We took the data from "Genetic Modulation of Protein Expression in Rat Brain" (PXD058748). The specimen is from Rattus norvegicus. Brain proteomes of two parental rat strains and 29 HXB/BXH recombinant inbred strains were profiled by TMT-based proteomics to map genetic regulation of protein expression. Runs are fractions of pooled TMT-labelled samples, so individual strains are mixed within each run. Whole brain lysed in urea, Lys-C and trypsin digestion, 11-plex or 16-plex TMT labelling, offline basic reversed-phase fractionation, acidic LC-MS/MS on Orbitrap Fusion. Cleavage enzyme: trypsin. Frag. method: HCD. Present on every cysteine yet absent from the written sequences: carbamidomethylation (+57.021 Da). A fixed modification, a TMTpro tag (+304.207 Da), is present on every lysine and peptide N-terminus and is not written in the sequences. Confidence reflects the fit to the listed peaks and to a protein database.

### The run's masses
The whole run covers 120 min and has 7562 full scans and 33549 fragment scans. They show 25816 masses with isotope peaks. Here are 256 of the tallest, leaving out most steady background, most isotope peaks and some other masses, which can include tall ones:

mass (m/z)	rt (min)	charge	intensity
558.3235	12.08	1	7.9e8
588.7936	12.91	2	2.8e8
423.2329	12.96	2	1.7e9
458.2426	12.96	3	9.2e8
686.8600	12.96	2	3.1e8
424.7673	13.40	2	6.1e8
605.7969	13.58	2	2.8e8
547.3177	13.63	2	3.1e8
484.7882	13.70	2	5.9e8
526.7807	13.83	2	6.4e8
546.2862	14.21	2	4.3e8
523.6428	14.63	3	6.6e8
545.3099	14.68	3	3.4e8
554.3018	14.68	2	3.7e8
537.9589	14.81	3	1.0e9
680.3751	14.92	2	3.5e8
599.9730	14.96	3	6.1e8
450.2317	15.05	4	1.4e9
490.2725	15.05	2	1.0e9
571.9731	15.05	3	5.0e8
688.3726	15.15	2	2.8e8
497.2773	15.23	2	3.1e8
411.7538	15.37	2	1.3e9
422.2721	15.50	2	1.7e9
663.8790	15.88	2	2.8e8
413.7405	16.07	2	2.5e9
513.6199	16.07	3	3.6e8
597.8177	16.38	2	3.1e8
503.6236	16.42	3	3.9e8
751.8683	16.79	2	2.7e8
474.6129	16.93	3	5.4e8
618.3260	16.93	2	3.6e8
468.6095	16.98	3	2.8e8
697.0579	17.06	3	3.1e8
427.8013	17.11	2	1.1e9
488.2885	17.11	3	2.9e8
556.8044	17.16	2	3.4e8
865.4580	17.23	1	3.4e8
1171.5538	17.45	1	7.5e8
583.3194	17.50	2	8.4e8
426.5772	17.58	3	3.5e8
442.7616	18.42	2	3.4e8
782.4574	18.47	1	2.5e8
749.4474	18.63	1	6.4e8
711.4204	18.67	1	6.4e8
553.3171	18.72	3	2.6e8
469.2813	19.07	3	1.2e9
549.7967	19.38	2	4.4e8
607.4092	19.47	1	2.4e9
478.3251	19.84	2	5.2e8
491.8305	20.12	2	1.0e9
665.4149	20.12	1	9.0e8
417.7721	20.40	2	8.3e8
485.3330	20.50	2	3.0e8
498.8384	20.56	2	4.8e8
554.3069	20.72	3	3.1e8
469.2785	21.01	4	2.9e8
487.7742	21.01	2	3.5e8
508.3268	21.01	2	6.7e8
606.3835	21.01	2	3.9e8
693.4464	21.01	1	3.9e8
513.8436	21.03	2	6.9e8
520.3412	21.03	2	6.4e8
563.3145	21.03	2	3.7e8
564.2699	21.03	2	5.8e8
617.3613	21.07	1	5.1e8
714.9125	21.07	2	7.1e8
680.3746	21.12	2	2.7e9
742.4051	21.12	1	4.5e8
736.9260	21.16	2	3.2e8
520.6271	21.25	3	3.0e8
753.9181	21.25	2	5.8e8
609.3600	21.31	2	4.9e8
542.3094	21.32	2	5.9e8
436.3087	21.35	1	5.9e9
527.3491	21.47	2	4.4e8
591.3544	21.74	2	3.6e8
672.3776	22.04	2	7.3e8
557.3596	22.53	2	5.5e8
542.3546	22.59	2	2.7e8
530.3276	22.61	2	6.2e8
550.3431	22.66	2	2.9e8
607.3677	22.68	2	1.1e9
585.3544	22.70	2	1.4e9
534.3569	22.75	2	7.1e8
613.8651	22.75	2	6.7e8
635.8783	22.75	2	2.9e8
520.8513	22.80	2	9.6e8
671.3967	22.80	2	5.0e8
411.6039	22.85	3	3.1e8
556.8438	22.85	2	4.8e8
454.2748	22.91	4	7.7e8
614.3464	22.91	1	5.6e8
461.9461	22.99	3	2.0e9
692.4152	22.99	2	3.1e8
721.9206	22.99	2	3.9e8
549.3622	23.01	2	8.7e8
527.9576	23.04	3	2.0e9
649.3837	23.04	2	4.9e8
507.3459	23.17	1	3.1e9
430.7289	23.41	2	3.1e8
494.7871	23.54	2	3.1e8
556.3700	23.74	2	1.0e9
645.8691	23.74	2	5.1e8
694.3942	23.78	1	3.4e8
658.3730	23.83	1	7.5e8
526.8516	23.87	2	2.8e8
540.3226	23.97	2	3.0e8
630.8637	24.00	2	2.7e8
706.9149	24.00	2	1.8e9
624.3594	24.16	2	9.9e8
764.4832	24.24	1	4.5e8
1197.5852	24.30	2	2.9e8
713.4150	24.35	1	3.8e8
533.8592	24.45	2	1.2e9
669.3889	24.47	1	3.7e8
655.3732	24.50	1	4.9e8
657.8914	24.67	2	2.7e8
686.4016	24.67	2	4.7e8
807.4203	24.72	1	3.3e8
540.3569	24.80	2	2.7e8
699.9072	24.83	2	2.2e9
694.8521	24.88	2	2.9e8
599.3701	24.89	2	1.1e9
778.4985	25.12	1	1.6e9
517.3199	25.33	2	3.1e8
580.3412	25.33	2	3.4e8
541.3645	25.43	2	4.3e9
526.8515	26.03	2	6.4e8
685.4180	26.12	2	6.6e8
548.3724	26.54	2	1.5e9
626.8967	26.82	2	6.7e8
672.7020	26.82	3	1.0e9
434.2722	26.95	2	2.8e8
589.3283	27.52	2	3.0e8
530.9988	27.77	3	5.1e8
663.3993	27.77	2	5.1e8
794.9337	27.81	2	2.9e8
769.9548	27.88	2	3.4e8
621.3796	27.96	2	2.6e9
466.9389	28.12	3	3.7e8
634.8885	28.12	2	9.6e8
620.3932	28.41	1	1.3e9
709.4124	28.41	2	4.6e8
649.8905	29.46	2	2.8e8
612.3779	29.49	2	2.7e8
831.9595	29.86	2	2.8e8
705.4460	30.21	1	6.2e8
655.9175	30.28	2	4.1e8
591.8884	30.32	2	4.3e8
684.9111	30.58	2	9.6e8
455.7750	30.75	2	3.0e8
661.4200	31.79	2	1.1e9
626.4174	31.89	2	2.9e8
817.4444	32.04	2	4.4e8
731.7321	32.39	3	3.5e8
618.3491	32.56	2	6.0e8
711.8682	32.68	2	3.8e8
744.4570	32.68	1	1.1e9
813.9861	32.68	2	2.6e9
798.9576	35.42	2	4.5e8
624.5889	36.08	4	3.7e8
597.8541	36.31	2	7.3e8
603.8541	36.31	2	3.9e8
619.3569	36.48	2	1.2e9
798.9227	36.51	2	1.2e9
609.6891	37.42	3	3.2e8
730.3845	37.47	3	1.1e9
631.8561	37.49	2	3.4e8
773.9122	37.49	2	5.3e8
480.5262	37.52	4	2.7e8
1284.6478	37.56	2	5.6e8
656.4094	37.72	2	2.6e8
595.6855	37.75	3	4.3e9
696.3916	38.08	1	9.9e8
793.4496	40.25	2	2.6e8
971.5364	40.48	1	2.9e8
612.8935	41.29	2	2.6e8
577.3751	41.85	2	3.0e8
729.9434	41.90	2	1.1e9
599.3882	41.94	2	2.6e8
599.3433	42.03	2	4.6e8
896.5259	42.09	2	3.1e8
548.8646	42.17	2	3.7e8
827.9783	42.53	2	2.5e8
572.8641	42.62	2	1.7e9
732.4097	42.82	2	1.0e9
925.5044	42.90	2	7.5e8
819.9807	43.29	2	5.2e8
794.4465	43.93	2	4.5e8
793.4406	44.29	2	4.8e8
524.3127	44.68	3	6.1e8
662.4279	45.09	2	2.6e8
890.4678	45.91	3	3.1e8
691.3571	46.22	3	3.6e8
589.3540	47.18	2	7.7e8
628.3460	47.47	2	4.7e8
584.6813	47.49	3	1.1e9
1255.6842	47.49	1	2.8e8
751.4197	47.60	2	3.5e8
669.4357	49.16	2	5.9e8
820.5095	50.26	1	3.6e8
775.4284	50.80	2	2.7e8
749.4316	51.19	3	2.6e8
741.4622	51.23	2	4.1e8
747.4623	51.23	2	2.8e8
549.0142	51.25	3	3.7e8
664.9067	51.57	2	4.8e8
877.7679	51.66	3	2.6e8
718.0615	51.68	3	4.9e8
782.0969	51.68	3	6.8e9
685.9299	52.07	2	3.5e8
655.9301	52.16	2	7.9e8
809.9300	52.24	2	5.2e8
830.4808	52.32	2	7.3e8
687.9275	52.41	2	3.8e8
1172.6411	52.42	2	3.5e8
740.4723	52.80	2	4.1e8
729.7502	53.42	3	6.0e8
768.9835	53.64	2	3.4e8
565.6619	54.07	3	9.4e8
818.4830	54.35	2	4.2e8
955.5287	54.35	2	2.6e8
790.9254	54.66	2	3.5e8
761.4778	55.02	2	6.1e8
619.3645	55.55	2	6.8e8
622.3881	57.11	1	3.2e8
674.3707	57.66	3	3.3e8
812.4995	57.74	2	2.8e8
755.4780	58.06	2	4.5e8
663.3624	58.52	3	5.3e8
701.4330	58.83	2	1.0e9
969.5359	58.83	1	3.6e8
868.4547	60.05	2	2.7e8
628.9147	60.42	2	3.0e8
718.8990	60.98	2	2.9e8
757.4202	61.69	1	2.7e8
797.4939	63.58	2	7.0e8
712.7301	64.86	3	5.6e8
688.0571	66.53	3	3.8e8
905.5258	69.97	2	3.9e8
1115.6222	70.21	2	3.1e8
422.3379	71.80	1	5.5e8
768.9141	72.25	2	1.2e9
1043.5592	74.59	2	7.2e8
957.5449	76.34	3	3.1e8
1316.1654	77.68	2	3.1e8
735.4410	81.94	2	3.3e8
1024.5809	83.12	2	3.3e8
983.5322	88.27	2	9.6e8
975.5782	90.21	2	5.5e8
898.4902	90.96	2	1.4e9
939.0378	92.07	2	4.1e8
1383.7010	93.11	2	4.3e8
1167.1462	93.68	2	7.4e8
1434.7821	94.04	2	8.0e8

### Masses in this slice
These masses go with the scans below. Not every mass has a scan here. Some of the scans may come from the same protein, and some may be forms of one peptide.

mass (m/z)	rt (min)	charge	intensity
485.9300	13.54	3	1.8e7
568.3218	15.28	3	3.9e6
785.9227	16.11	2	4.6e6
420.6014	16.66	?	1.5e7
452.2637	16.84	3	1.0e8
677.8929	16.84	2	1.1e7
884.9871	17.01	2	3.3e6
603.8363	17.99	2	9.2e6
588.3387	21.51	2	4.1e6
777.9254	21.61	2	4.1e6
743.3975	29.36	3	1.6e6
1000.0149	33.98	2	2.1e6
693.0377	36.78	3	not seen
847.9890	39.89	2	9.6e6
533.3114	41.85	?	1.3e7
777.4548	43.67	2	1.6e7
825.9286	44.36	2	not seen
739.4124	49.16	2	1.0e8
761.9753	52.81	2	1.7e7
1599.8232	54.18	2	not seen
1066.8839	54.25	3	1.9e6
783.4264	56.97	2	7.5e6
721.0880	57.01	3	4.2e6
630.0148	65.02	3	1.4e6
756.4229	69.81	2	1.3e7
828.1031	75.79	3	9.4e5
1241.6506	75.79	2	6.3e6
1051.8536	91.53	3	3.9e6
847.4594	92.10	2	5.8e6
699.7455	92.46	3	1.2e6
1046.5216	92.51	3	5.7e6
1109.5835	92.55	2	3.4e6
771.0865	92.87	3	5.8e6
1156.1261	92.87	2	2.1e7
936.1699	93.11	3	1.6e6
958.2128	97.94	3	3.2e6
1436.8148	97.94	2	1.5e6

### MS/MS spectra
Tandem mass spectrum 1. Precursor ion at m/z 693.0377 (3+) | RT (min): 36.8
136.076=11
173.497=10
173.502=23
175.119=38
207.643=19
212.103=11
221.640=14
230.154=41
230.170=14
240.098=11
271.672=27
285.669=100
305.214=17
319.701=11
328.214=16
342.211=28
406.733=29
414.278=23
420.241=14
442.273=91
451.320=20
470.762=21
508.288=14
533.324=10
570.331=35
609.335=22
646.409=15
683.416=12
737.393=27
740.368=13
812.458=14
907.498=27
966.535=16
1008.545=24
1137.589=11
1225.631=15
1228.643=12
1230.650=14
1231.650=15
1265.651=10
Proposed peptides:
  HQTIHSEDNPYK - 0.75
  HQITHSEDNPYK - 0.10
  another sequence or form - 0.15
Two adjacent residues could be the other way round.
Source protein: Zinc finger protein 455 (Zfp455, G3V9J4), if the peptide is right
Fragments explained for the leading candidate:
- Y immonium, 136.076
- b1++, 221.640
- b2++, 285.669
- cleaved tag, 305.214
- a1, 414.278
- b1, 442.273
- y1, 451.320
- b2, 570.331
- b6, 1008.545
- b7, 1137.589

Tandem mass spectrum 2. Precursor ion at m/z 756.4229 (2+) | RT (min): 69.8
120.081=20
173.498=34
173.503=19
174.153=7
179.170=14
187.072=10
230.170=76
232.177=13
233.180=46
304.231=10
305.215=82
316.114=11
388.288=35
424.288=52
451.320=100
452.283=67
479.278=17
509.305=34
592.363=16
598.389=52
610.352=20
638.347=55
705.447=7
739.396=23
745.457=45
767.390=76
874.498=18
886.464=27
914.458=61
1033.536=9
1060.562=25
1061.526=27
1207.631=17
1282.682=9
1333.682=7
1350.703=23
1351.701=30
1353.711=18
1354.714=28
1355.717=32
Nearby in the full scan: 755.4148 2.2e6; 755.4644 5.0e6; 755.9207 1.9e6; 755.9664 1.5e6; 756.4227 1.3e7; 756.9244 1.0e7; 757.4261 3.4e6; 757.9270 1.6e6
Proposed peptides:
  FGEEFFK - 0.99
Source protein: Guanylate cyclase soluble subunit alpha-2 (Gucy1a2, Q9WVI4)
Peaks accounted for:
- F immonium, 120.081
- internal-GE, 187.072
- cleaved tag, 305.215
- internal-GEE, 316.114
- a1, 424.288
- y1, 451.320
- b1, 452.283
- b2, 509.305
- y2, 598.389
- a3, 610.352
- b3, 638.347
- a4, 739.396
- y3, 745.457
- b4, 767.390
- y4, 874.498
- a5, 886.464
- b5, 914.458
- a6, 1033.536
- y6, 1060.562
- b6, 1061.526

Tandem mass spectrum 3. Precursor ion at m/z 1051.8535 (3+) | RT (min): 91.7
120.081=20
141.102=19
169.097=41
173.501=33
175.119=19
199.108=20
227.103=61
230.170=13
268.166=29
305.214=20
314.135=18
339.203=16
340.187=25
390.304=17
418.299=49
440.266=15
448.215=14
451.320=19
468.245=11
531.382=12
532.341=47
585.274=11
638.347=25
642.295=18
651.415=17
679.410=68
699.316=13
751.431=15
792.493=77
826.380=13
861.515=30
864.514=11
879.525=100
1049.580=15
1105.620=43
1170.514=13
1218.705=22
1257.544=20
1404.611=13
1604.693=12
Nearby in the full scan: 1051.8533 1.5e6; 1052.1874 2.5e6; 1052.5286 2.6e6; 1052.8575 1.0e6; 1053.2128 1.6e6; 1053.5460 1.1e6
Proposed peptides:
  LNFLSPELPAVAEFSTNETM(+15.99)GHSADR - 0.90
Source protein: Trifunctional enzyme subunit beta, mitochondrial (Hadhb, Q60587)
Peaks accounted for:
- F immonium, 120.081
- internal-PA-CO, 141.102
- internal-PA, 169.097
- y1, 175.119
- internal-PE-CO, 199.108
- internal-PE, 227.103
- internal-PAV, 268.166
- cleaved tag, 305.214
- internal-SPE, 314.135
- internal-PAVA, 339.203
- internal-PEL, 340.187
- a1, 390.304
- b1, 418.299
- y4, 448.215
- internal-PAVAE, 468.245
- b2, 532.341
- y5, 585.274
- y6, 642.295
- a3, 651.415
- b3, 679.410
- b4, 792.493
- y8-CH4SO, 826.380
- b5-H2O, 861.515
- b5, 879.525
- b7, 1105.620
- y11-CH4SO, 1170.514
- b8, 1218.705
- y12-CH4SO, 1257.544
- y13-CH4SO, 1404.611
- y15-CH4SO, 1604.693

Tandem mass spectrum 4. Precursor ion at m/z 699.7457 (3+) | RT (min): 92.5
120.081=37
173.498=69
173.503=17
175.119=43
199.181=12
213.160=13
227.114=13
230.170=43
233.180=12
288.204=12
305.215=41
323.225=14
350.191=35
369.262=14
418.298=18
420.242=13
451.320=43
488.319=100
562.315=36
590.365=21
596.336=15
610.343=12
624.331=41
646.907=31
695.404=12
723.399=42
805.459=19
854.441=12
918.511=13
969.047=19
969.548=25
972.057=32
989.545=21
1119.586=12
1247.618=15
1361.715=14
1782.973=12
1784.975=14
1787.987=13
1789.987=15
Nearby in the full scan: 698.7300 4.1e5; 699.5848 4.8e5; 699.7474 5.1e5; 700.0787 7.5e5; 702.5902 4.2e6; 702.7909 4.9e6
Proposed peptides:
  KLEEALMADILSR - 0.99
Source protein: RCG46680, isoform CRA_b (rCG_46680, A6IY09)
Peaks accounted for:
- y1, 175.119
- cleaved tag, 305.215
- b1++, 369.262
- y4, 488.319
- b5++, 590.365
- b6++, 646.907
- b9++, 805.459
- y8, 918.511
- y9, 989.545

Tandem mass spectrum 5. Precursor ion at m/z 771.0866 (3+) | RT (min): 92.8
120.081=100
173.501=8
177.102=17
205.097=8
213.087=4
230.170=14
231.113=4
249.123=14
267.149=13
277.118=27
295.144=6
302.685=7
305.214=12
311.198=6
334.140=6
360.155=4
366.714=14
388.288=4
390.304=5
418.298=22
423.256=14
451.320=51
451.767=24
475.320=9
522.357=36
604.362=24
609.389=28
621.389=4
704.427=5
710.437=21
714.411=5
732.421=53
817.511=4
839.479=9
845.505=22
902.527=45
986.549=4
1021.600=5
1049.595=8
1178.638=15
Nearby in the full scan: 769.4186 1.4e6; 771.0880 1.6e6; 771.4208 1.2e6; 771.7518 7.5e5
Proposed peptides:
  LGEQLGFEFFETSAK - 0.99
Source protein: Ras-related protein Rab-3C (Rab3c, P62824)
Peaks accounted for:
- F immonium, 120.081
- internal-GF-CO, 177.102
- internal-GF, 205.097
- internal-FE-CO, 249.123
- internal-FF-CO, 267.149
- internal-FE, 277.118
- internal-FF, 295.144
- cleaved tag, 305.214
- internal-GFE, 334.140
- a1, 390.304
- b1, 418.298
- y1, 451.320
- b2, 475.320
- y2, 522.357
- b3, 604.362
- y3, 609.389
- a4, 704.427
- y4, 710.437
- b4-H2O, 714.411
- b4, 732.421
- a5, 817.511
- y5, 839.479
- b5, 845.505
- b6, 902.527
- y6, 986.549
- a7, 1021.600
- b7, 1049.595
- b8, 1178.638

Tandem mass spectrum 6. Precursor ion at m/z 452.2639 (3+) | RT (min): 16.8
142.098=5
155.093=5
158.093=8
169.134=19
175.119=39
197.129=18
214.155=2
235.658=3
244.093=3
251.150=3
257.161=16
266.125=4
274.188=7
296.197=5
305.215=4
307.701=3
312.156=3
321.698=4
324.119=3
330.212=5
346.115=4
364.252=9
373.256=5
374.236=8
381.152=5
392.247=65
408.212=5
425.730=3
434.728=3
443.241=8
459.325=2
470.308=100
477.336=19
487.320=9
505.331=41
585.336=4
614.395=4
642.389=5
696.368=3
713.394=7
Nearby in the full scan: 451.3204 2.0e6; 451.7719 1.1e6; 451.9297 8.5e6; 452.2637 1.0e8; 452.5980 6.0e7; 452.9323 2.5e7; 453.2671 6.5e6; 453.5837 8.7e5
Proposed peptides:
  SLHQDPVVR - 0.99
Source protein: Heat shock protein 105 kDa (Hsph1, Q66HA8)
Peaks accounted for:
- y1-NH3, 158.093
- internal-PV-CO, 169.134
- y1, 175.119
- internal-PV, 197.129
- y4++, 235.658
- internal-QD, 244.093
- internal-LH, 251.150
- y2-NH3, 257.161
- internal-HQ, 266.125
- y2, 274.188
- internal-PVV, 296.197
- cleaved tag, 305.215
- internal-DPV, 312.156
- b3++, 321.698
- a1, 364.252
- y3, 373.256
- internal-HQD, 381.152
- b1, 392.247
- y7++, 425.730
- b5-NH3++, 434.728
- b5++, 443.241
- y4, 470.308
- a2, 477.336
- b2-H2O, 487.320
- b2, 505.331
- y5, 585.336
- a3, 614.395
- b3, 642.389
- y6-NH3, 696.368
- y6, 713.394

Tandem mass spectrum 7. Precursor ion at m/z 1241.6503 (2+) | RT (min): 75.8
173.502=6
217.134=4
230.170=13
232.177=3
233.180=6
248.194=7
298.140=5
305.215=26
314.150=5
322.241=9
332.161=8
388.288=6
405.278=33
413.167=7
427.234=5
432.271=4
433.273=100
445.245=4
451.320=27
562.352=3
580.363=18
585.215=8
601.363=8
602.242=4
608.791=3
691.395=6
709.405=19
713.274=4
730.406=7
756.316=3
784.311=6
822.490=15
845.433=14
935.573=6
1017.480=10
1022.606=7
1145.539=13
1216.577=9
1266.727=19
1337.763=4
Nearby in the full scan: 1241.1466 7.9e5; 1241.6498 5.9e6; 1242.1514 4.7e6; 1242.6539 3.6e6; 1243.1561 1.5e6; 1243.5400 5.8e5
Proposed peptides:
  QPAEDGDQAPFSLLEEK - 0.99
Source protein: Coronin (Coro2a, A0A0G2QC56)
Peaks accounted for:
- internal-PAE, 298.140
- cleaved tag, 305.215
- internal-PFS-H2O, 314.150
- internal-PFS, 332.161
- a1, 405.278
- internal-PAED, 413.167
- b1, 433.273
- internal-PFSL, 445.245
- y1, 451.320
- y2-H2O, 562.352
- y2, 580.363
- internal-PAEDGD, 585.215
- b3, 601.363
- y3-H2O, 691.395
- y3, 709.405
- b4, 730.406
- y4, 822.490
- b5, 845.433
- y5, 935.573
- b7, 1017.480
- y6, 1022.606
- b8, 1145.539
- b9, 1216.577
- y8, 1266.727
- y9, 1337.763

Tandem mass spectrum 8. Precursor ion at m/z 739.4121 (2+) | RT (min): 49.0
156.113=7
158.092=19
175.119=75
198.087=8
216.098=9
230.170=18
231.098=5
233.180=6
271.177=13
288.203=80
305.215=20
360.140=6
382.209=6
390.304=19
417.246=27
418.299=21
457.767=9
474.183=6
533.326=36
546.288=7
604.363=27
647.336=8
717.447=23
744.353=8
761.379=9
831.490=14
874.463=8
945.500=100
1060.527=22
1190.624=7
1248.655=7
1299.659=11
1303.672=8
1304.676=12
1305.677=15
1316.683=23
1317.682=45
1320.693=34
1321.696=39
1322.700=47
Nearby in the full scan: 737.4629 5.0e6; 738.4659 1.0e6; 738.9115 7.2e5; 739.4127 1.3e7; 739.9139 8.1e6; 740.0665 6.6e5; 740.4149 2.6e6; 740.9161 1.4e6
Proposed peptides:
  IDALNTEELR - 0.99
Source protein: Oxidation resistance protein 1 (Oxr1, A0A0G2K7Y2)
Peaks accounted for:
- y1-NH3, 158.092
- y1, 175.119
- internal-NT-H2O, 198.087
- internal-NT, 216.098
- internal-TE, 231.098
- y2-NH3, 271.177
- y2, 288.203
- cleaved tag, 305.215
- internal-TEE, 360.140
- a1, 390.304
- y3, 417.246
- b1, 418.299
- internal-NTEE, 474.183
- b2, 533.326
- y4, 546.288
- b3, 604.363
- y5, 647.336
- b4, 717.447
- y6-NH3, 744.353
- y6, 761.379
- b5, 831.490
- y7, 874.463
- y8, 945.500
- y9, 1060.527
- b8, 1190.624

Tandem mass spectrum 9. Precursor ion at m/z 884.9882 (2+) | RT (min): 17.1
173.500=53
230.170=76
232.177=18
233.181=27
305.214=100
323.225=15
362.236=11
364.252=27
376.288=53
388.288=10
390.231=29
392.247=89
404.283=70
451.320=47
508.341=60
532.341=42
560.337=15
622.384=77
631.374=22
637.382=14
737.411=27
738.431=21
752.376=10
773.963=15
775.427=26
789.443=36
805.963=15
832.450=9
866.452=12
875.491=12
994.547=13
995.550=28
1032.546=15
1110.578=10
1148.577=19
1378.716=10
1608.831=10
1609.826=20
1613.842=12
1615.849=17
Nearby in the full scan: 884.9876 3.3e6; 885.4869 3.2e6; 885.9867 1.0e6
Proposed peptides:
  VQQDGAQTEGK - 0.99
Source protein: Zinc finger protein 37 (Zfp37, O88553)
Peaks accounted for:
- cleaved tag, 305.214
- a1, 376.288
- b1, 404.283
- y1, 451.320
- y2, 508.341
- b2, 532.341
- y3, 637.382
- y4, 738.431
- b4, 775.427
- b5, 832.450
- y7, 994.547

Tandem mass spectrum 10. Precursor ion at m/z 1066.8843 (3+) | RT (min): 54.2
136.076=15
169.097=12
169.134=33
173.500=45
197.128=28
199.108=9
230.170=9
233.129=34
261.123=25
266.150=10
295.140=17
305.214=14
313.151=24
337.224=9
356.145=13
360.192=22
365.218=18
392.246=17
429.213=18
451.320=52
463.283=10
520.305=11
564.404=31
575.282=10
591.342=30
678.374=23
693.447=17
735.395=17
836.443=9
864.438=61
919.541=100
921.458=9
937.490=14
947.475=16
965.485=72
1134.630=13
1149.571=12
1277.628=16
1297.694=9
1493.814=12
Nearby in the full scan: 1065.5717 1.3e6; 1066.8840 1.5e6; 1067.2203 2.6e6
Proposed peptides:
  SAGASGETPSQPYPAPVYSQPEELK - 0.99
Source protein: Membrane-associated guanylate kinase, WW and PDZ domain-containing protein 2 (Magi2, O88382)
Peaks accounted for:
- Y immonium, 136.076
- internal-PA, 169.097
- internal-PV-CO, 169.134
- internal-PV, 197.128
- internal-TP, 199.108
- internal-PY-CO, 233.129
- internal-PY, 261.123
- internal-PAP, 266.150
- internal-PSQ-H2O, 295.140
- cleaved tag, 305.214
- internal-PSQ, 313.151
- internal-PEE, 356.145
- internal-PVY, 360.192
- internal-PAPV, 365.218
- b1, 392.246
- internal-PYPA, 429.213
- y1, 451.320
- b2, 463.283
- b3, 520.305
- y2, 564.404
- internal-PVYSQ, 575.282
- b4, 591.342
- b5, 678.374
- y3, 693.447
- b6, 735.395
- a7, 836.443
- b7, 864.438
- y5, 919.541
- a8, 937.490
- b8-H2O, 947.475
- b8, 965.485
- y7, 1134.630
- b10, 1149.571
- b11, 1277.628
- y8, 1297.694
- y10, 1493.814

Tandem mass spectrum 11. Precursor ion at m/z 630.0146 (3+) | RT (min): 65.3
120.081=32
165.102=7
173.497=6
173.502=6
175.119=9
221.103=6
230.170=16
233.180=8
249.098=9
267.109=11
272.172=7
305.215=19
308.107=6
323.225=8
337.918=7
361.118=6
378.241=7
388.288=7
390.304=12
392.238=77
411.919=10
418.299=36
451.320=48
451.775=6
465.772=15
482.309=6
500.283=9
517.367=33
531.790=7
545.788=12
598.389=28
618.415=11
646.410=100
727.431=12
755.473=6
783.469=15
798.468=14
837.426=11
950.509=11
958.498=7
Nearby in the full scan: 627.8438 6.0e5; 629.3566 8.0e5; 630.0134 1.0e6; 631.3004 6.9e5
Proposed peptides:
  LVEHFCAEFK - 0.99
Source protein: Heat shock protein 105 kDa (Hsph1, Q66HA8)
Peaks accounted for:
- F immonium, 120.081
- internal-EH-H2O, 249.098
- internal-EH, 267.109
- cleaved tag, 305.215
- internal-FC, 308.107
- internal-CAE, 361.118
- a1, 390.304
- b4++, 392.238
- b1, 418.299
- y1, 451.320
- b5++, 465.772
- b2, 517.367
- b6++, 545.788
- y2, 598.389
- a3, 618.415
- b3, 646.410
- y3, 727.431
- a4, 755.473
- b4, 783.469
- y4, 798.468
- y5, 958.498

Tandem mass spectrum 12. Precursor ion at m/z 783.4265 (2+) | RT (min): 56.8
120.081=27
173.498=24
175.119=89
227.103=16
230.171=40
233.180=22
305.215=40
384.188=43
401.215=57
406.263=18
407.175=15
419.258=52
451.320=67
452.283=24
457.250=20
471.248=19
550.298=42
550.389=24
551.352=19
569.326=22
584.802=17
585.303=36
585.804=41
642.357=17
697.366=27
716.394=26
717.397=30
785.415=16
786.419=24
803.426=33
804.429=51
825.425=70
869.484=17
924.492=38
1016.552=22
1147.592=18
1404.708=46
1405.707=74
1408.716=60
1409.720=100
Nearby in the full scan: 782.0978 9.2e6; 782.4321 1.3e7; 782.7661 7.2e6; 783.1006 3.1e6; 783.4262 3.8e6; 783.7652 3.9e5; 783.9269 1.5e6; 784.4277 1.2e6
Proposed peptides:
  NMFQVIQPER - 0.99
Source protein: Ras GTPase-activating protein 3 (Rasa3, Q9QYJ2)
Peaks accounted for:
- F immonium, 120.081
- y1, 175.119
- cleaved tag, 305.215
- y3-NH3, 384.188
- y3, 401.215
- internal-MFQ, 407.175
- b1, 419.258
- b2, 550.298
- y5, 642.357
- b3, 697.366
- b4, 825.425
- y7, 869.484
- b5, 924.492
- y8, 1016.552
- y9, 1147.592

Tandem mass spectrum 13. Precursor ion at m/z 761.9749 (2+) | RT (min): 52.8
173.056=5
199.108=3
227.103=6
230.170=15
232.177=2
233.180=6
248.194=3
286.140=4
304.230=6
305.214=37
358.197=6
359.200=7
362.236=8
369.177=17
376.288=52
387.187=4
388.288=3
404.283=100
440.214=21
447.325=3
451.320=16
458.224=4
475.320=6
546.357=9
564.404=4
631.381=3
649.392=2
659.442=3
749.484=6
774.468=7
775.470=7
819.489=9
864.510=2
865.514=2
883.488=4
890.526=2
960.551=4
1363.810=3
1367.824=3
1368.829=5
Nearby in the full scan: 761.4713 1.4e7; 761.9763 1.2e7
Proposed peptides:
  GLALDGQLK - 0.99
Source protein: Beta-arrestin-2 (Arrb2, P29067)
Peaks accounted for:
- cleaved tag, 305.214
- b1, 362.236
- a2, 447.325
- y1, 451.320
- b2, 475.320
- b3, 546.357
- y2, 564.404
- b4, 659.442
- y4, 749.484
- b5, 774.468
- y5, 864.510
- y5 M+1, 865.514

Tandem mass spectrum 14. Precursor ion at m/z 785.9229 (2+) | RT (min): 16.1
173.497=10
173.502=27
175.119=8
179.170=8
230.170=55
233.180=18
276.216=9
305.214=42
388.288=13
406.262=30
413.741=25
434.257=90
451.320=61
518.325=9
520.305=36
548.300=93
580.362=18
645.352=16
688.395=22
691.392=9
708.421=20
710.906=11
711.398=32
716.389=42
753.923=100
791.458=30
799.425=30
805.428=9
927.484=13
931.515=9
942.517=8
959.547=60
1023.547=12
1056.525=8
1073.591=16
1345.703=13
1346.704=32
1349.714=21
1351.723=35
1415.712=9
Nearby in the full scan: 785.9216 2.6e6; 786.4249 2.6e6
Proposed peptides:
  ENPAM(+15.99)QEK - 0.99
Source protein: C-Jun-amino-terminal kinase-interacting protein 4 (Spag9, A0A0G2K6E8)
Peaks accounted for:
- cleaved tag, 305.214
- a1, 406.262
- b1, 434.257
- y1, 451.320
- a2, 520.305
- b2, 548.300
- y2, 580.362
- b3, 645.352
- a4, 688.395
- y3-NH3, 691.392
- y3, 708.421
- b4, 716.389
- precursor-CH4SO++, 753.923
- y4-CH4SO, 791.458
- b5-CH4SO, 799.425
- b6-CH4SO, 927.484
- y6-CH4SO, 959.547
- y6, 1023.547
- b7-CH4SO, 1056.525
- y7-CH4SO, 1073.591

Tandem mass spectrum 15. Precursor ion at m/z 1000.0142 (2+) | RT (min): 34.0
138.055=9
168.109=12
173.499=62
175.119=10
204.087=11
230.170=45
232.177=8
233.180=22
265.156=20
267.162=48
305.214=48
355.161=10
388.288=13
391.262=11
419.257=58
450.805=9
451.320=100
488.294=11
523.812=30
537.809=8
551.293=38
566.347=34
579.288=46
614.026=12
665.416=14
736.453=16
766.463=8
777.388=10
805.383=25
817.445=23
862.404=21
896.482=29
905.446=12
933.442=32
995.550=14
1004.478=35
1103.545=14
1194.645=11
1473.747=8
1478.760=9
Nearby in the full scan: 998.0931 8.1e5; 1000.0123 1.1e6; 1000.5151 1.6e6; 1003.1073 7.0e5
Proposed peptides:
  NCPEGAAVCAVDK - 0.99
Source protein: Cation-independent mannose-6-phosphate receptor (Igf2r, G3V824)
Peaks accounted for:
- cleaved tag, 305.214
- internal-PEGA, 355.161
- a1, 391.262
- b1, 419.257
- y1, 451.320
- a2, 551.293
- y2, 566.347
- b2, 579.288
- y3, 665.416
- y4, 736.453
- a4, 777.388
- b4, 805.383
- b5, 862.404
- y5, 896.482
- a6, 905.446
- b6, 933.442
- y6, 995.550
- b7, 1004.478
- b8, 1103.545
- y9, 1194.645

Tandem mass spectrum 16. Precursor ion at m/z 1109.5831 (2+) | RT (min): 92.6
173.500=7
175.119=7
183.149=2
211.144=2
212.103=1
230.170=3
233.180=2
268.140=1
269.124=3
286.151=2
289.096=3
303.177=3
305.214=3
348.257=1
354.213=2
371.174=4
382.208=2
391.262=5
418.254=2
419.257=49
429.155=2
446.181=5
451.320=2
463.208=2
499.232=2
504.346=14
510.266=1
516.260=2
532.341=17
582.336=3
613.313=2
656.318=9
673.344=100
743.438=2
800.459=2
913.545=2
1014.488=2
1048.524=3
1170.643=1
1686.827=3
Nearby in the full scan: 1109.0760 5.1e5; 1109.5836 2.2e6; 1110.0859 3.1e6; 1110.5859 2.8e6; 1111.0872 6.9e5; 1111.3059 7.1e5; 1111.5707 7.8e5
Proposed peptides:
  NIPNGLQEFLDPLCQR - 0.99
Source protein: Afadin (Afdn, O35889)
Peaks accounted for:
- y1, 175.119
- internal-IP-CO, 183.149
- internal-IP, 211.144
- internal-PN, 212.103
- internal-PNG, 269.124
- y2-NH3, 286.151
- internal-CQ, 289.096
- y2, 303.177
- cleaved tag, 305.214
- internal-PLC, 371.174
- internal-IPNG, 382.208
- a1, 391.262
- b1, 419.257
- y3-NH3, 446.181
- y3, 463.208
- internal-PLCQ, 499.232
- a2, 504.346
- internal-PNGLQ, 510.266
- b2, 532.341
- y5-NH3, 656.318
- y5, 673.344
- b4, 743.438
- b5, 800.459
- b6, 913.545
- y8, 1048.524
- b8, 1170.643
- y14, 1686.827

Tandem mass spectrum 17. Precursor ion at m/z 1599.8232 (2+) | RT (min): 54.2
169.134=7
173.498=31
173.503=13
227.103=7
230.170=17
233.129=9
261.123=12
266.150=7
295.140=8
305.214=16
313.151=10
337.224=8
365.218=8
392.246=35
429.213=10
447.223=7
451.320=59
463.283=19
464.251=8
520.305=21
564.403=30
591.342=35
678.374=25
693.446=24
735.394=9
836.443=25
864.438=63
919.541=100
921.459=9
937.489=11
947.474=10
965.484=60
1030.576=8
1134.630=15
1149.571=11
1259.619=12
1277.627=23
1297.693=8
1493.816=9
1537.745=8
Same neutral mass as scan 10, in a different charge state and at about the same time. Shared peaks include that scan's b11, y1, y2, y3, y5, y7, y8 and y10.
Proposed peptides:
  SAGASGETPSQPYPAPVYSQPEELK - 0.99
Source protein: Membrane-associated guanylate kinase, WW and PDZ domain-containing protein 2 (Magi2, O88382)
Peaks accounted for:
- internal-PE, 227.103
- internal-PY-CO, 233.129
- internal-PY, 261.123
- internal-PAP, 266.150
- internal-PSQ-H2O, 295.140
- cleaved tag, 305.214
- internal-PSQ, 313.151
- internal-PAPV, 365.218
- b1, 392.246
- internal-PYPA, 429.213
- internal-PVYS, 447.223
- y1, 451.320
- b2, 463.283
- b3, 520.305
- y2, 564.403
- b4, 591.342
- b5, 678.374
- y3, 693.446
- b6, 735.394
- a7, 836.443
- b7, 864.438
- y5, 919.541
- a8, 937.489
- b8-H2O, 947.474
- b8, 965.484
- y6-NH3, 1030.576
- y7, 1134.630
- b10, 1149.571
- b11-H2O, 1259.619
- b11, 1277.627
- y8, 1297.693
- y10, 1493.816
- b13, 1537.745

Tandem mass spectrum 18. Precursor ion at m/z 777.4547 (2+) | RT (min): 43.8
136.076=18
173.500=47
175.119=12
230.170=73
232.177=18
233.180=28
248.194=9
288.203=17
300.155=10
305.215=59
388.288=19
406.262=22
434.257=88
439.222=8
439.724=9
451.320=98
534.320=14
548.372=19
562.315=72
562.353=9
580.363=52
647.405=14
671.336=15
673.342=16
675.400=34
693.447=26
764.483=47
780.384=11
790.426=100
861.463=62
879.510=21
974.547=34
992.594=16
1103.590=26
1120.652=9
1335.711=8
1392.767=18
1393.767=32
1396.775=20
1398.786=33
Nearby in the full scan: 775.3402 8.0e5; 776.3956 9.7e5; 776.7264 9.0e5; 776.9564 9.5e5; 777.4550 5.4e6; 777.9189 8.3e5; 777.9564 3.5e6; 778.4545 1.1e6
Proposed peptides:
  EQLDALEK - 0.99
Source protein: Intersectin 2 (Itsn2, A0A8I6A8K6)
Peaks accounted for:
- internal-LDA, 300.155
- cleaved tag, 305.215
- a1, 406.262
- b1, 434.257
- y1, 451.320
- a2, 534.320
- b2, 562.315
- y2-H2O, 562.353
- y2, 580.363
- a3, 647.405
- b3, 675.400
- y3, 693.447
- y4, 764.483
- b4, 790.426
- b5, 861.463
- y5, 879.510
- b6, 974.547
- y6, 992.594
- b7, 1103.590
- y7, 1120.652

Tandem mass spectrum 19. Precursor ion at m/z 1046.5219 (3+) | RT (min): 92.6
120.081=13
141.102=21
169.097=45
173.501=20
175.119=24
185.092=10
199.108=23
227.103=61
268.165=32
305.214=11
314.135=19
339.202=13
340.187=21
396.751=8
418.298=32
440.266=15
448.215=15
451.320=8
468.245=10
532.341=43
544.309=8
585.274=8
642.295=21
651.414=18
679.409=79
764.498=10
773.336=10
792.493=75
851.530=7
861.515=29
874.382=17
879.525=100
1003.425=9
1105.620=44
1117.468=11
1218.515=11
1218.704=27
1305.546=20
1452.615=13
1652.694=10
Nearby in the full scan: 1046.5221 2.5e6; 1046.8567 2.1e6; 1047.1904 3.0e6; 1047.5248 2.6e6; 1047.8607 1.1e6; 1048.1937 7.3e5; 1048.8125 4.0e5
Relative to scan 3, this peptide measures about 15.99 Da lighter. Shared peaks include scan 3's b4, b5, b7, b8, y1, y4, y5 and y6.
Proposed peptides:
  LNFLSPELPAVAEFSTNETMGHSADR - 0.99
Source protein: Trifunctional enzyme subunit beta, mitochondrial (Hadhb, Q60587)
Peaks accounted for:
- F immonium, 120.081
- internal-PA-CO, 141.102
- internal-PA, 169.097
- y1, 175.119
- internal-SP, 185.092
- internal-PE-CO, 199.108
- internal-PE, 227.103
- internal-PAV, 268.165
- cleaved tag, 305.214
- internal-SPE, 314.135
- internal-PAVA, 339.202
- internal-PEL, 340.187
- b1, 418.298
- y4, 448.215
- internal-PAVAE, 468.245
- b2, 532.341
- y5, 585.274
- y6, 642.295
- a3, 651.414
- b3, 679.409
- a4, 764.498
- y7, 773.336
- b4, 792.493
- a5, 851.530
- b5-H2O, 861.515
- y8, 874.382
- b5, 879.525
- y9, 1003.425
- b7, 1105.620
- y10, 1117.468
- y11, 1218.515
- b8, 1218.704
- y12, 1305.546
- y13, 1452.615
- y15, 1652.694

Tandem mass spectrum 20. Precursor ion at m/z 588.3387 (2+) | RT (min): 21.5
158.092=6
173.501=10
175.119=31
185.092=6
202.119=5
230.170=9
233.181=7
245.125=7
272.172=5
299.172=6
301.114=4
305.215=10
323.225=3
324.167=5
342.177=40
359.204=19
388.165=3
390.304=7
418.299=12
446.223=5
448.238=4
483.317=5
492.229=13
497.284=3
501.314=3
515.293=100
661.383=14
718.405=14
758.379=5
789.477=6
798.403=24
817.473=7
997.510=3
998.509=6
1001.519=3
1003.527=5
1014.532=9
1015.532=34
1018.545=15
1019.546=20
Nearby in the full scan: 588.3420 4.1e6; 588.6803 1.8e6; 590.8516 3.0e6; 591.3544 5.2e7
Proposed peptides:
  LQDGVPSR - 0.98
Source protein: Ig-like domain-containing protein (ENSRNOG00000068268, M0R628)
Peaks accounted for:
- y1-NH3, 158.092
- y1, 175.119
- internal-PS, 185.092
- y2-NH3, 245.125
- internal-QDG, 301.114
- cleaved tag, 305.215
- y3-NH3, 342.177
- y3, 359.204
- a1, 390.304
- b1, 418.299
- y5-H2O, 497.284
- y5, 515.293
- b3, 661.383
- b4, 718.405
- y7, 758.379
- a5, 789.477
- b5, 817.473

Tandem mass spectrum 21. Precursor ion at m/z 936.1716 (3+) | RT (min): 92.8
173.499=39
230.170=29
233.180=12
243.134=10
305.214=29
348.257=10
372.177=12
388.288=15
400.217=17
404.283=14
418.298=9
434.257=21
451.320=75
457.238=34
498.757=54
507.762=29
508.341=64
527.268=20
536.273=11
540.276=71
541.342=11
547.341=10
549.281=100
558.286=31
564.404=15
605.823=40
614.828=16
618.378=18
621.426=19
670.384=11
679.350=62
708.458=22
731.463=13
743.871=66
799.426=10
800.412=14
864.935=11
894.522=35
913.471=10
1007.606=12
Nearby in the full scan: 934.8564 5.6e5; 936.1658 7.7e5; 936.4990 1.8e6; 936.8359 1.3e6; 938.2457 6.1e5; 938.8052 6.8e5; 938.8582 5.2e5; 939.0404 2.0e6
Proposed peptides:
  VHEENTTIEELEALGESLGK - 0.99
Source protein: Pre-mRNA-splicing factor 18 (Prpf18, Q9JKB8)
Peaks accounted for:
- internal-IE, 243.134
- cleaved tag, 305.214
- internal-IEE, 372.177
- b4++, 400.217
- b1, 404.283
- y1, 451.320
- b5++, 457.238
- b6-H2O++, 498.757
- b6++, 507.762
- y2, 508.341
- b2, 541.342
- b7-H2O++, 549.281
- b7++, 558.286
- b8-H2O++, 605.823
- b8++, 614.828
- y3, 621.426
- b3, 670.384
- b9++, 679.350
- y4, 708.458
- b10++, 743.871
- b4, 799.426
- b11++, 800.412
- b12++, 864.935
- y6, 894.522
- b5, 913.471
- y7, 1007.606

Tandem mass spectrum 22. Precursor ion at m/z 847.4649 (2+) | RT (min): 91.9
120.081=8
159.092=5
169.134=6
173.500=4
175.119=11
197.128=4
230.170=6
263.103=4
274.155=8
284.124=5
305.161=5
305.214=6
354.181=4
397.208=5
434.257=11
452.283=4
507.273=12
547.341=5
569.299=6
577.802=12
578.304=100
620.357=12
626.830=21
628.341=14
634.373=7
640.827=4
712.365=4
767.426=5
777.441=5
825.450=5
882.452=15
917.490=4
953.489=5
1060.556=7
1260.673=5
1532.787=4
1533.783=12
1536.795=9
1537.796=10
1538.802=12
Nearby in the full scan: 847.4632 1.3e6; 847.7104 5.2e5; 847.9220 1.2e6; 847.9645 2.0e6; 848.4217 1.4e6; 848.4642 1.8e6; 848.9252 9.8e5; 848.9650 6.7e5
Proposed peptides:
  ELSPGELVGWFR - 0.90
Source protein: Cyclin-dependent kinase 5 regulatory subunit 2 (Cdk5r2, F1M491)
Peaks accounted for:
- F immonium, 120.081
- W immonium, 159.092
- y1, 175.119
- y2-NH3, 305.161
- cleaved tag, 305.214
- b1, 434.257
- b2, 547.341
- b3, 634.373
- y6, 777.441
- b6, 917.490
- y9, 1060.556
- y11, 1260.673

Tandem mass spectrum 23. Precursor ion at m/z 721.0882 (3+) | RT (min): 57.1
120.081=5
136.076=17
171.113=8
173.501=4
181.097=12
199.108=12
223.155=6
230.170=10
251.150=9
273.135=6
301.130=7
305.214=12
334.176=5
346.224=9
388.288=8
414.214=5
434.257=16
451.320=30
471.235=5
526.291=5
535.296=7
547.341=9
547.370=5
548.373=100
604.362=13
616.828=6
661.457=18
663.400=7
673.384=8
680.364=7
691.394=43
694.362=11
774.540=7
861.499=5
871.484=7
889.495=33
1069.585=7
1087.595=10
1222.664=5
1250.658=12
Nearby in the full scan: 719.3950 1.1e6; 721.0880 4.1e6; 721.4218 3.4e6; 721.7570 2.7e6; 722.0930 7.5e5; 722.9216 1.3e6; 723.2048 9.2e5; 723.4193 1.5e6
Proposed peptides:
  ELGSPTPTYHLLPK - 0.99
Source protein: Y+L amino acid transporter 2 (Slc7a6, D3ZMM8)
Peaks accounted for:
- Y immonium, 136.076
- internal-LG, 171.113
- internal-PT-H2O, 181.097
- internal-PT, 199.108
- internal-HL-CO, 223.155
- internal-HL, 251.150
- internal-YH-CO, 273.135
- internal-YH, 301.130
- cleaved tag, 305.214
- internal-YHL, 414.214
- b1, 434.257
- y1, 451.320
- b2, 547.341
- y2, 548.373
- b3, 604.362
- y3, 661.457
- a4, 663.400
- b4-H2O, 673.384
- b4, 691.394
- b10++, 694.362
- y4, 774.540
- a6, 861.499
- b6-H2O, 871.484
- b6, 889.495
- b8-H2O, 1069.585
- b8, 1087.595
- a9, 1222.664
- b9, 1250.658

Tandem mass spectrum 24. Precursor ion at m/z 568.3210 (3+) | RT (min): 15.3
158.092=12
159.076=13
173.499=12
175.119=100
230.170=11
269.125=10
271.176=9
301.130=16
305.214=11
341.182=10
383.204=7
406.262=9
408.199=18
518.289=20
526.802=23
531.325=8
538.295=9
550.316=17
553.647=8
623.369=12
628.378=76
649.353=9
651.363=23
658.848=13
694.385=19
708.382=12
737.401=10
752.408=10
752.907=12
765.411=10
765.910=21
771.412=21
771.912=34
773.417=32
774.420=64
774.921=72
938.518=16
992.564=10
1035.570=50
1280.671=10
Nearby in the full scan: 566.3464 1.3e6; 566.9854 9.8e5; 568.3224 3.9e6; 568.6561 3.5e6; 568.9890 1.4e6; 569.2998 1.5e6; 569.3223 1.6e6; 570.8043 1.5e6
Proposed peptides:
  TSGTPGNRPGSVIR - 0.99
Source protein: C-Jun-amino-terminal kinase-interacting protein 4 (Spag9, A0A0G2K6E8)
Peaks accounted for:
- y1-NH3, 158.092
- internal-GT, 159.076
- y1, 175.119
- internal-PGN, 269.125
- y2-NH3, 271.176
- cleaved tag, 305.214
- internal-PGSV, 341.182
- b1, 406.262
- y10-NH3++, 518.289
- y10++, 526.802
- y5, 531.325
- b8++, 538.295
- b3, 550.316
- a4, 623.369
- y6, 628.378
- y13++, 649.353
- b4, 651.363
- b11++, 658.848
- b12++, 708.382
- y9-NH3, 938.518
- y10-NH3, 1035.570
- y13-NH3, 1280.671

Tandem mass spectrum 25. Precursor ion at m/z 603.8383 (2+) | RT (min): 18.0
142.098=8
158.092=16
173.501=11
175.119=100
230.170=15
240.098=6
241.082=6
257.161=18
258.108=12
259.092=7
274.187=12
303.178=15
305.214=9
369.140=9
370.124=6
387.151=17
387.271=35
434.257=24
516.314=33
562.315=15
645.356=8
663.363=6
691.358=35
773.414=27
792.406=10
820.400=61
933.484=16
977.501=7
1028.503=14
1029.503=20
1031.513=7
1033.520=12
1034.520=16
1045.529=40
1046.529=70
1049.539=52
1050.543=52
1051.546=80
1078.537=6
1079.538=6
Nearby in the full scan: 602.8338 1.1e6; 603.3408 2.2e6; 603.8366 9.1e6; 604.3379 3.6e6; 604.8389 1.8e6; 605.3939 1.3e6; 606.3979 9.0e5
Proposed peptides:
  EQEEIVR - 0.99
Source protein: Intersectin 2 (Itsn2, A0A8I6A8K6)
Peaks accounted for:
- y1-NH3, 158.092
- y1, 175.119
- internal-QE-H2O, 240.098
- internal-EE-H2O, 241.082
- y2-NH3, 257.161
- internal-QE, 258.108
- internal-EE, 259.092
- y2, 274.187
- cleaved tag, 305.214
- internal-QEE-H2O, 369.140
- internal-QEE, 387.151
- y3, 387.271
- b1, 434.257
- y4, 516.314
- b2, 562.315
- y5, 645.356
- a3, 663.363
- b3, 691.358
- y6, 773.414
- a4, 792.406
- b4, 820.400
- b5, 933.484

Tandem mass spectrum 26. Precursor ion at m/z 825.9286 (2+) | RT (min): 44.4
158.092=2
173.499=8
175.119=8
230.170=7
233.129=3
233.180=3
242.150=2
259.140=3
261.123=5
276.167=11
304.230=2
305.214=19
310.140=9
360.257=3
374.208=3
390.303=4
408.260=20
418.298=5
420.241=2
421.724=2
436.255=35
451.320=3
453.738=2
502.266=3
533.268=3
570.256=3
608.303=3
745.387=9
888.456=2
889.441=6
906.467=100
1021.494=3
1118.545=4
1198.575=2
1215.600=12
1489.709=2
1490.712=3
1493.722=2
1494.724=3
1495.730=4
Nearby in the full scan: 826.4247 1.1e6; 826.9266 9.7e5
Proposed peptides:
  MPPDPYLQETR - 0.99
Source protein: Proline-rich transmembrane protein 1 (Prrt1, Q6MG82)
Peaks accounted for:
- y1-NH3, 158.092
- y1, 175.119
- internal-PY-CO, 233.129
- internal-LQ, 242.150
- y2-NH3, 259.140
- internal-PY, 261.123
- y2, 276.167
- cleaved tag, 305.214
- internal-PPD, 310.140
- internal-PYL, 374.208
- a1, 408.260
- b1, 436.255
- y7++, 453.738
- internal-PYLQ, 502.266
- y4, 533.268
- internal-PPDPY, 570.256
- y10++, 608.303
- b4, 745.387
- y7-H2O, 888.456
- y7-NH3, 889.441
- y7, 906.467
- y8, 1021.494
- y9, 1118.545
- y10-NH3, 1198.575
- y10, 1215.600

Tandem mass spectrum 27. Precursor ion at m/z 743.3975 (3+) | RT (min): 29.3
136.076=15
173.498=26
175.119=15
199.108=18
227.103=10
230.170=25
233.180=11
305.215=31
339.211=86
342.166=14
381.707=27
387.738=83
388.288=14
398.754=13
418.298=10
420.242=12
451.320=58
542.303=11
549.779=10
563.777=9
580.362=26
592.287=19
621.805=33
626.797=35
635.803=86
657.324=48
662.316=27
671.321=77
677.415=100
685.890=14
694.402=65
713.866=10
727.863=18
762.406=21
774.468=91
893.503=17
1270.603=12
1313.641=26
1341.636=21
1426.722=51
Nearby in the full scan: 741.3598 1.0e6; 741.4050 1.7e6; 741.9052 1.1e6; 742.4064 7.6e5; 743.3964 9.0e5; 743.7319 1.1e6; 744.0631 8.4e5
Proposed peptides:
  DRADGSGYGSALPPEK - 0.99
Source protein: Afadin (Afdn, O35889)
Peaks accounted for:
- Y immonium, 136.076
- internal-PE-CO, 199.108
- internal-PE, 227.103
- cleaved tag, 305.215
- y3++, 339.211
- b4++, 381.707
- y4++, 387.738
- b1, 420.242
- y1, 451.320
- b8++, 563.777
- y2, 580.362
- b9++, 592.287
- b10-H2O++, 626.797
- b10++, 635.803
- b11-H2O++, 662.316
- b11++, 671.321
- y3, 677.415
- b12++, 727.863
- b4, 762.406
- y4, 774.468
- b10, 1270.603
- a11, 1313.641
- b11, 1341.636

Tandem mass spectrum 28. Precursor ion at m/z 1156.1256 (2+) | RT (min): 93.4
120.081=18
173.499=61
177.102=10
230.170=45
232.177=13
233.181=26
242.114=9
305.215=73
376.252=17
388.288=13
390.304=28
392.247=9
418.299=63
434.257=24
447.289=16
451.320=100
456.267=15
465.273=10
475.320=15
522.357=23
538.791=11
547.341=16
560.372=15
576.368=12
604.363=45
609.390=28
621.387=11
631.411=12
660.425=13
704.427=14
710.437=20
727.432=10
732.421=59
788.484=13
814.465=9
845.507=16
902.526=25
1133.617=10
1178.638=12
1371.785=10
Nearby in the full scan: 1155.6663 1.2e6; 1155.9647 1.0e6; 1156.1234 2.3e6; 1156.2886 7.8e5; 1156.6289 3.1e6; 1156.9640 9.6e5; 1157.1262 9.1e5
The same neutral mass as scan 5, in a different charge state. The peaks in common include scan 5's b4, b5, b6, b8, y1, y2, y3 and y4.
Proposed peptides:
  LGEQLGFEFFETSAK - 0.99
Source protein: Ras-related protein Rab-3C (Rab3c, P62824)
Peaks accounted for:
- F immonium, 120.081
- cleaved tag, 305.215
- a1, 390.304
- b1, 418.299
- y1, 451.320
- b2, 475.320
- y2, 522.357
- a3, 576.368
- b3, 604.363
- y3, 609.390
- a4, 704.427
- y4, 710.437
- b4, 732.421
- b5, 845.507
- b6, 902.526
- y7, 1133.617
- b8, 1178.638

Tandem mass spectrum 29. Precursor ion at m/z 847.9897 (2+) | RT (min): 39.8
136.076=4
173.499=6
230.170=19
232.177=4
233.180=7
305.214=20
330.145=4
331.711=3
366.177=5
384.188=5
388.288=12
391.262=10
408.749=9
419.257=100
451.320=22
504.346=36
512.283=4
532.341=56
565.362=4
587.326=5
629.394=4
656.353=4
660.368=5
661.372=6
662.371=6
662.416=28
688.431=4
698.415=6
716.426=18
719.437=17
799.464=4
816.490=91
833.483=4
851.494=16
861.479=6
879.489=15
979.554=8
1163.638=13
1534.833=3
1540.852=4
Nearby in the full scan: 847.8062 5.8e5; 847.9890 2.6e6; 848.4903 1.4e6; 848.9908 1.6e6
Proposed peptides:
  NLPSYPGPNK - 0.99
Source protein: Ras GTPase-activating protein 3 (Rasa3, Q9QYJ2)
Peaks accounted for:
- Y immonium, 136.076
- cleaved tag, 305.214
- internal-PGPN, 366.177
- a1, 391.262
- y5++, 408.749
- b1, 419.257
- y1, 451.320
- a2, 504.346
- b2, 532.341
- y2, 565.362
- b3, 629.394
- y3, 662.416
- a4, 688.431
- b4-H2O, 698.415
- b4, 716.426
- y4, 719.437
- y5-NH3, 799.464
- y5, 816.490
- a5, 851.494
- b5-H2O, 861.479
- b5, 879.489
- y6, 979.554
- y8, 1163.638

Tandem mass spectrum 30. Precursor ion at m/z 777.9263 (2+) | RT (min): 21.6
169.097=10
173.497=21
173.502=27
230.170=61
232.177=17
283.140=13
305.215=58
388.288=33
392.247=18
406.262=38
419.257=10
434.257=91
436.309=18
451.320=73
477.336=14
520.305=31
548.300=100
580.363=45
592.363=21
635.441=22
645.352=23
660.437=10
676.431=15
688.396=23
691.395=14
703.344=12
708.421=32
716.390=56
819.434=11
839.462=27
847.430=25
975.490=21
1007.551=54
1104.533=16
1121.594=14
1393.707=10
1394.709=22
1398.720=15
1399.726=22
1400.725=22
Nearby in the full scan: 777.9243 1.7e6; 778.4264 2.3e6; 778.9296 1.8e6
Compared with scan 14, this peptide measures about 15.99 Da lighter. Shared peaks include scan 14's b1, b2, b3, b4, y1, y2 and y3. Moved by the same mass: scan 14's y6 to 1007.551.
Proposed peptides:
  ENPAMQEK - 0.99
Source protein: C-Jun-amino-terminal kinase-interacting protein 4 (Spag9, A0A0G2K6E8)
Peaks accounted for:
- internal-PA, 169.097
- internal-NPA, 283.140
- cleaved tag, 305.215
- a1, 406.262
- b1, 434.257
- y1, 451.320
- a2, 520.305
- b2, 548.300
- y2, 580.363
- b3, 645.352
- a4, 688.396
- y3-NH3, 691.395
- y3, 708.421
- b4, 716.390
- a5, 819.434
- y4, 839.462
- b5, 847.430
- b6, 975.490
- y6, 1007.551
- b7, 1104.533
- y7, 1121.594

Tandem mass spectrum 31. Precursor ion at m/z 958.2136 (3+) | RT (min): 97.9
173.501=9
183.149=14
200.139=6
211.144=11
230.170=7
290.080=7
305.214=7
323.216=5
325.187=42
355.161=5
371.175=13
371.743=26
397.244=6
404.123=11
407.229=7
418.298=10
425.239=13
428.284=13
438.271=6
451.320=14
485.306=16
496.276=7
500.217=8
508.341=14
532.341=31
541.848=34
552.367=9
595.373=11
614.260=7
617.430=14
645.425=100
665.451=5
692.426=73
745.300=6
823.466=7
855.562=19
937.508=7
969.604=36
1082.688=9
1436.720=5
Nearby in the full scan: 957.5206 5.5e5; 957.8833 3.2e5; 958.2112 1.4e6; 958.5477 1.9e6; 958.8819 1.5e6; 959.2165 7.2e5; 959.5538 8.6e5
Proposed peptides:
  LNLPINIIGLAPLCENMPSGK - 0.99
Source protein: Cytosol aminopeptidase (Lap3, Q68FS4)
Peaks accounted for:
- internal-LP-CO, 183.149
- internal-LP, 211.144
- internal-CE, 290.080
- cleaved tag, 305.214
- internal-NLP, 325.187
- internal-PLC, 371.175
- internal-CEN, 404.123
- b1, 418.298
- internal-NLPI, 438.271
- y1, 451.320
- internal-PLCE, 500.217
- y2, 508.341
- b2, 532.341
- y3, 595.373
- internal-PLCEN, 614.260
- a3, 617.430
- b3, 645.425
- y4, 692.426
- internal-PLCENM, 745.300
- y5, 823.466
- b5, 855.562
- y6, 937.508
- b6, 969.604
- b7, 1082.688
- y10, 1436.720

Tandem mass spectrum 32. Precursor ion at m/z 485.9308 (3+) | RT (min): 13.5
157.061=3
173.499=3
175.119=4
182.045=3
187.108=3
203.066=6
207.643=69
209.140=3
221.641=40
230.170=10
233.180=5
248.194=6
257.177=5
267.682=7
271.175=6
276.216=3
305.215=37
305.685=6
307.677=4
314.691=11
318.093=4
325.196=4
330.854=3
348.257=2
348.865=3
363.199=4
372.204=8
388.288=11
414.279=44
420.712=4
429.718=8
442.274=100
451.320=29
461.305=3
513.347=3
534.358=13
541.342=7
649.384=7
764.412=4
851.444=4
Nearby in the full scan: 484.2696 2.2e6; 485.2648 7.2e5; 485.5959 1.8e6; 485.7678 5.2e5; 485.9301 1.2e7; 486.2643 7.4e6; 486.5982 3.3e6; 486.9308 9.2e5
Proposed peptides:
  HVSDDM(+15.99)K - 0.99
Source protein: Adenylyl cyclase-associated protein 1 (Cap1, Q08163)
Peaks accounted for:
- internal-VS, 187.108
- internal-SD, 203.066
- b1++, 221.641
- b2++, 271.175
- cleaved tag, 305.215
- b3-H2O++, 305.685
- b3++, 314.691
- internal-SDD, 318.093
- b4-H2O++, 363.199
- b4++, 372.204
- a1, 414.279
- b5-H2O++, 420.712
- b5++, 429.718
- b1, 442.274
- y1, 451.320
- a2, 513.347
- y2-CH4SO, 534.358
- b2, 541.342
- y3-CH4SO, 649.384
- y4-CH4SO, 764.412
- y5-CH4SO, 851.444

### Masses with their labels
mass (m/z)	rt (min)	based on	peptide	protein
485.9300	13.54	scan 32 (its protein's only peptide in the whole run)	HVSDDM(+15.99)K	Cap1 (rests on one peptide)
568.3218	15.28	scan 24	TSGTPGNRPGSVIR	Spag9
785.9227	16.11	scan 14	ENPAM(+15.99)QEK	Spag9
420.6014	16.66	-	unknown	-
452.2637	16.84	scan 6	SLHQDPVVR	Hsph1
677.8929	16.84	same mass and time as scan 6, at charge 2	SLHQDPVVR	Hsph1
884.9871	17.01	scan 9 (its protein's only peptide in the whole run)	VQQDGAQTEGK	Zfp37 (rests on one peptide)
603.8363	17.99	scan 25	EQEEIVR	Itsn2
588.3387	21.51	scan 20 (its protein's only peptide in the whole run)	LQDGVPSR	Ig-like domain-containing protein (M0R628) (rests on one peptide)
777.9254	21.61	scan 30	ENPAMQEK	Spag9
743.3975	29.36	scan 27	DRADGSGYGSALPPEK	Afdn
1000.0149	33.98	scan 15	NCPEGAAVCAVDK	Igf2r
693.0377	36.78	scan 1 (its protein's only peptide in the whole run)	HQTIHSEDNPYK (uncertain)	Zfp455, if the peptide is right (rests on one peptide)
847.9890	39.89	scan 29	NLPSYPGPNK	Rasa3
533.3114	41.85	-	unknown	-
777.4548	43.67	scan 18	EQLDALEK	Itsn2
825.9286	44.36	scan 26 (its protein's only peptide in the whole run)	MPPDPYLQETR	Prrt1 (rests on one peptide)
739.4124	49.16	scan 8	IDALNTEELR	Oxr1
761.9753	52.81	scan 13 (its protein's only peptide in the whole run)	GLALDGQLK	Arrb2 (rests on one peptide)
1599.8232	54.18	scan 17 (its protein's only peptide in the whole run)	SAGASGETPSQPYPAPVYSQPEELK	Magi2 (rests on one peptide)
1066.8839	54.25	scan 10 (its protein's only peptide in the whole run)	SAGASGETPSQPYPAPVYSQPEELK	Magi2 (rests on one peptide)
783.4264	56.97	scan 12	NMFQVIQPER	Rasa3
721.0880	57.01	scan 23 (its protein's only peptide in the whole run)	ELGSPTPTYHLLPK	Slc7a6 (rests on one peptide)
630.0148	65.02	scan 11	LVEHFCAEFK	Hsph1
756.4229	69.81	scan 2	FGEEFFK	Gucy1a2
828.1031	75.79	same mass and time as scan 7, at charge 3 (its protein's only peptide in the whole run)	QPAEDGDQAPFSLLEEK	Coro2a (rests on one peptide)
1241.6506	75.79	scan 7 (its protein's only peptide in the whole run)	QPAEDGDQAPFSLLEEK	Coro2a (rests on one peptide)
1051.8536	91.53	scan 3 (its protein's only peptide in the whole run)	LNFLSPELPAVAEFSTNETM(+15.99)GHSADR	Hadhb (rests on one peptide)
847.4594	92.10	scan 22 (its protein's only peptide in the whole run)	ELSPGELVGWFR	Cdk5r2 (rests on one peptide)
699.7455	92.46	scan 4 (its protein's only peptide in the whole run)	KLEEALMADILSR	RCG46680, isoform CRA_b (A6IY09) (rests on one peptide)
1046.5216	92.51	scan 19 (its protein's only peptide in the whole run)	LNFLSPELPAVAEFSTNETMGHSADR	Hadhb (rests on one peptide)
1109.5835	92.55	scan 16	NIPNGLQEFLDPLCQR	Afdn
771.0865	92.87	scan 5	LGEQLGFEFFETSAK	Rab3c
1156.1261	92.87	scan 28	LGEQLGFEFFETSAK	Rab3c
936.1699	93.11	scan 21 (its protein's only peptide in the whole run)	VHEENTTIEELEALGESLGK	Prpf18 (rests on one peptide)
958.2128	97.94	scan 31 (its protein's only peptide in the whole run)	LNLPINIIGLAPLCENMPSGK	Lap3 (rests on one peptide)
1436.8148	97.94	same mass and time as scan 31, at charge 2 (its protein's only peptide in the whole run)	LNLPINIIGLAPLCENMPSGK	Lap3 (rests on one peptide)

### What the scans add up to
- Scans 6 and 11: 2 peptides of Heat shock protein 105 kDa (Hsph1, Q66HA8). These scans cover residues 240-249 and 774-782 of its 858 residues.
- Scans 12 and 29: 2 peptides of Ras GTPase-activating protein 3 (Rasa3, Q9QYJ2). These scans cover residues 23-32 and 644-653 of its 834 residues.
- Scans 14, 24 and 30: 2 peptides of C-Jun-amino-terminal kinase-interacting protein 4 (Spag9, A0A0G2K6E8). These scans cover residues 544-551 and 1195-1208 of its 1352 residues.
- Scans 16 and 27: 2 peptides of Afadin (Afdn, O35889). These scans cover residues 368-383 and 954-969 of its 1829 residues.
- Scans 18 and 25: 2 peptides of Intersectin 2 (Itsn2, A0A8I6A8K6). These scans cover residues 511-517 and 631-638 of its 1716 residues.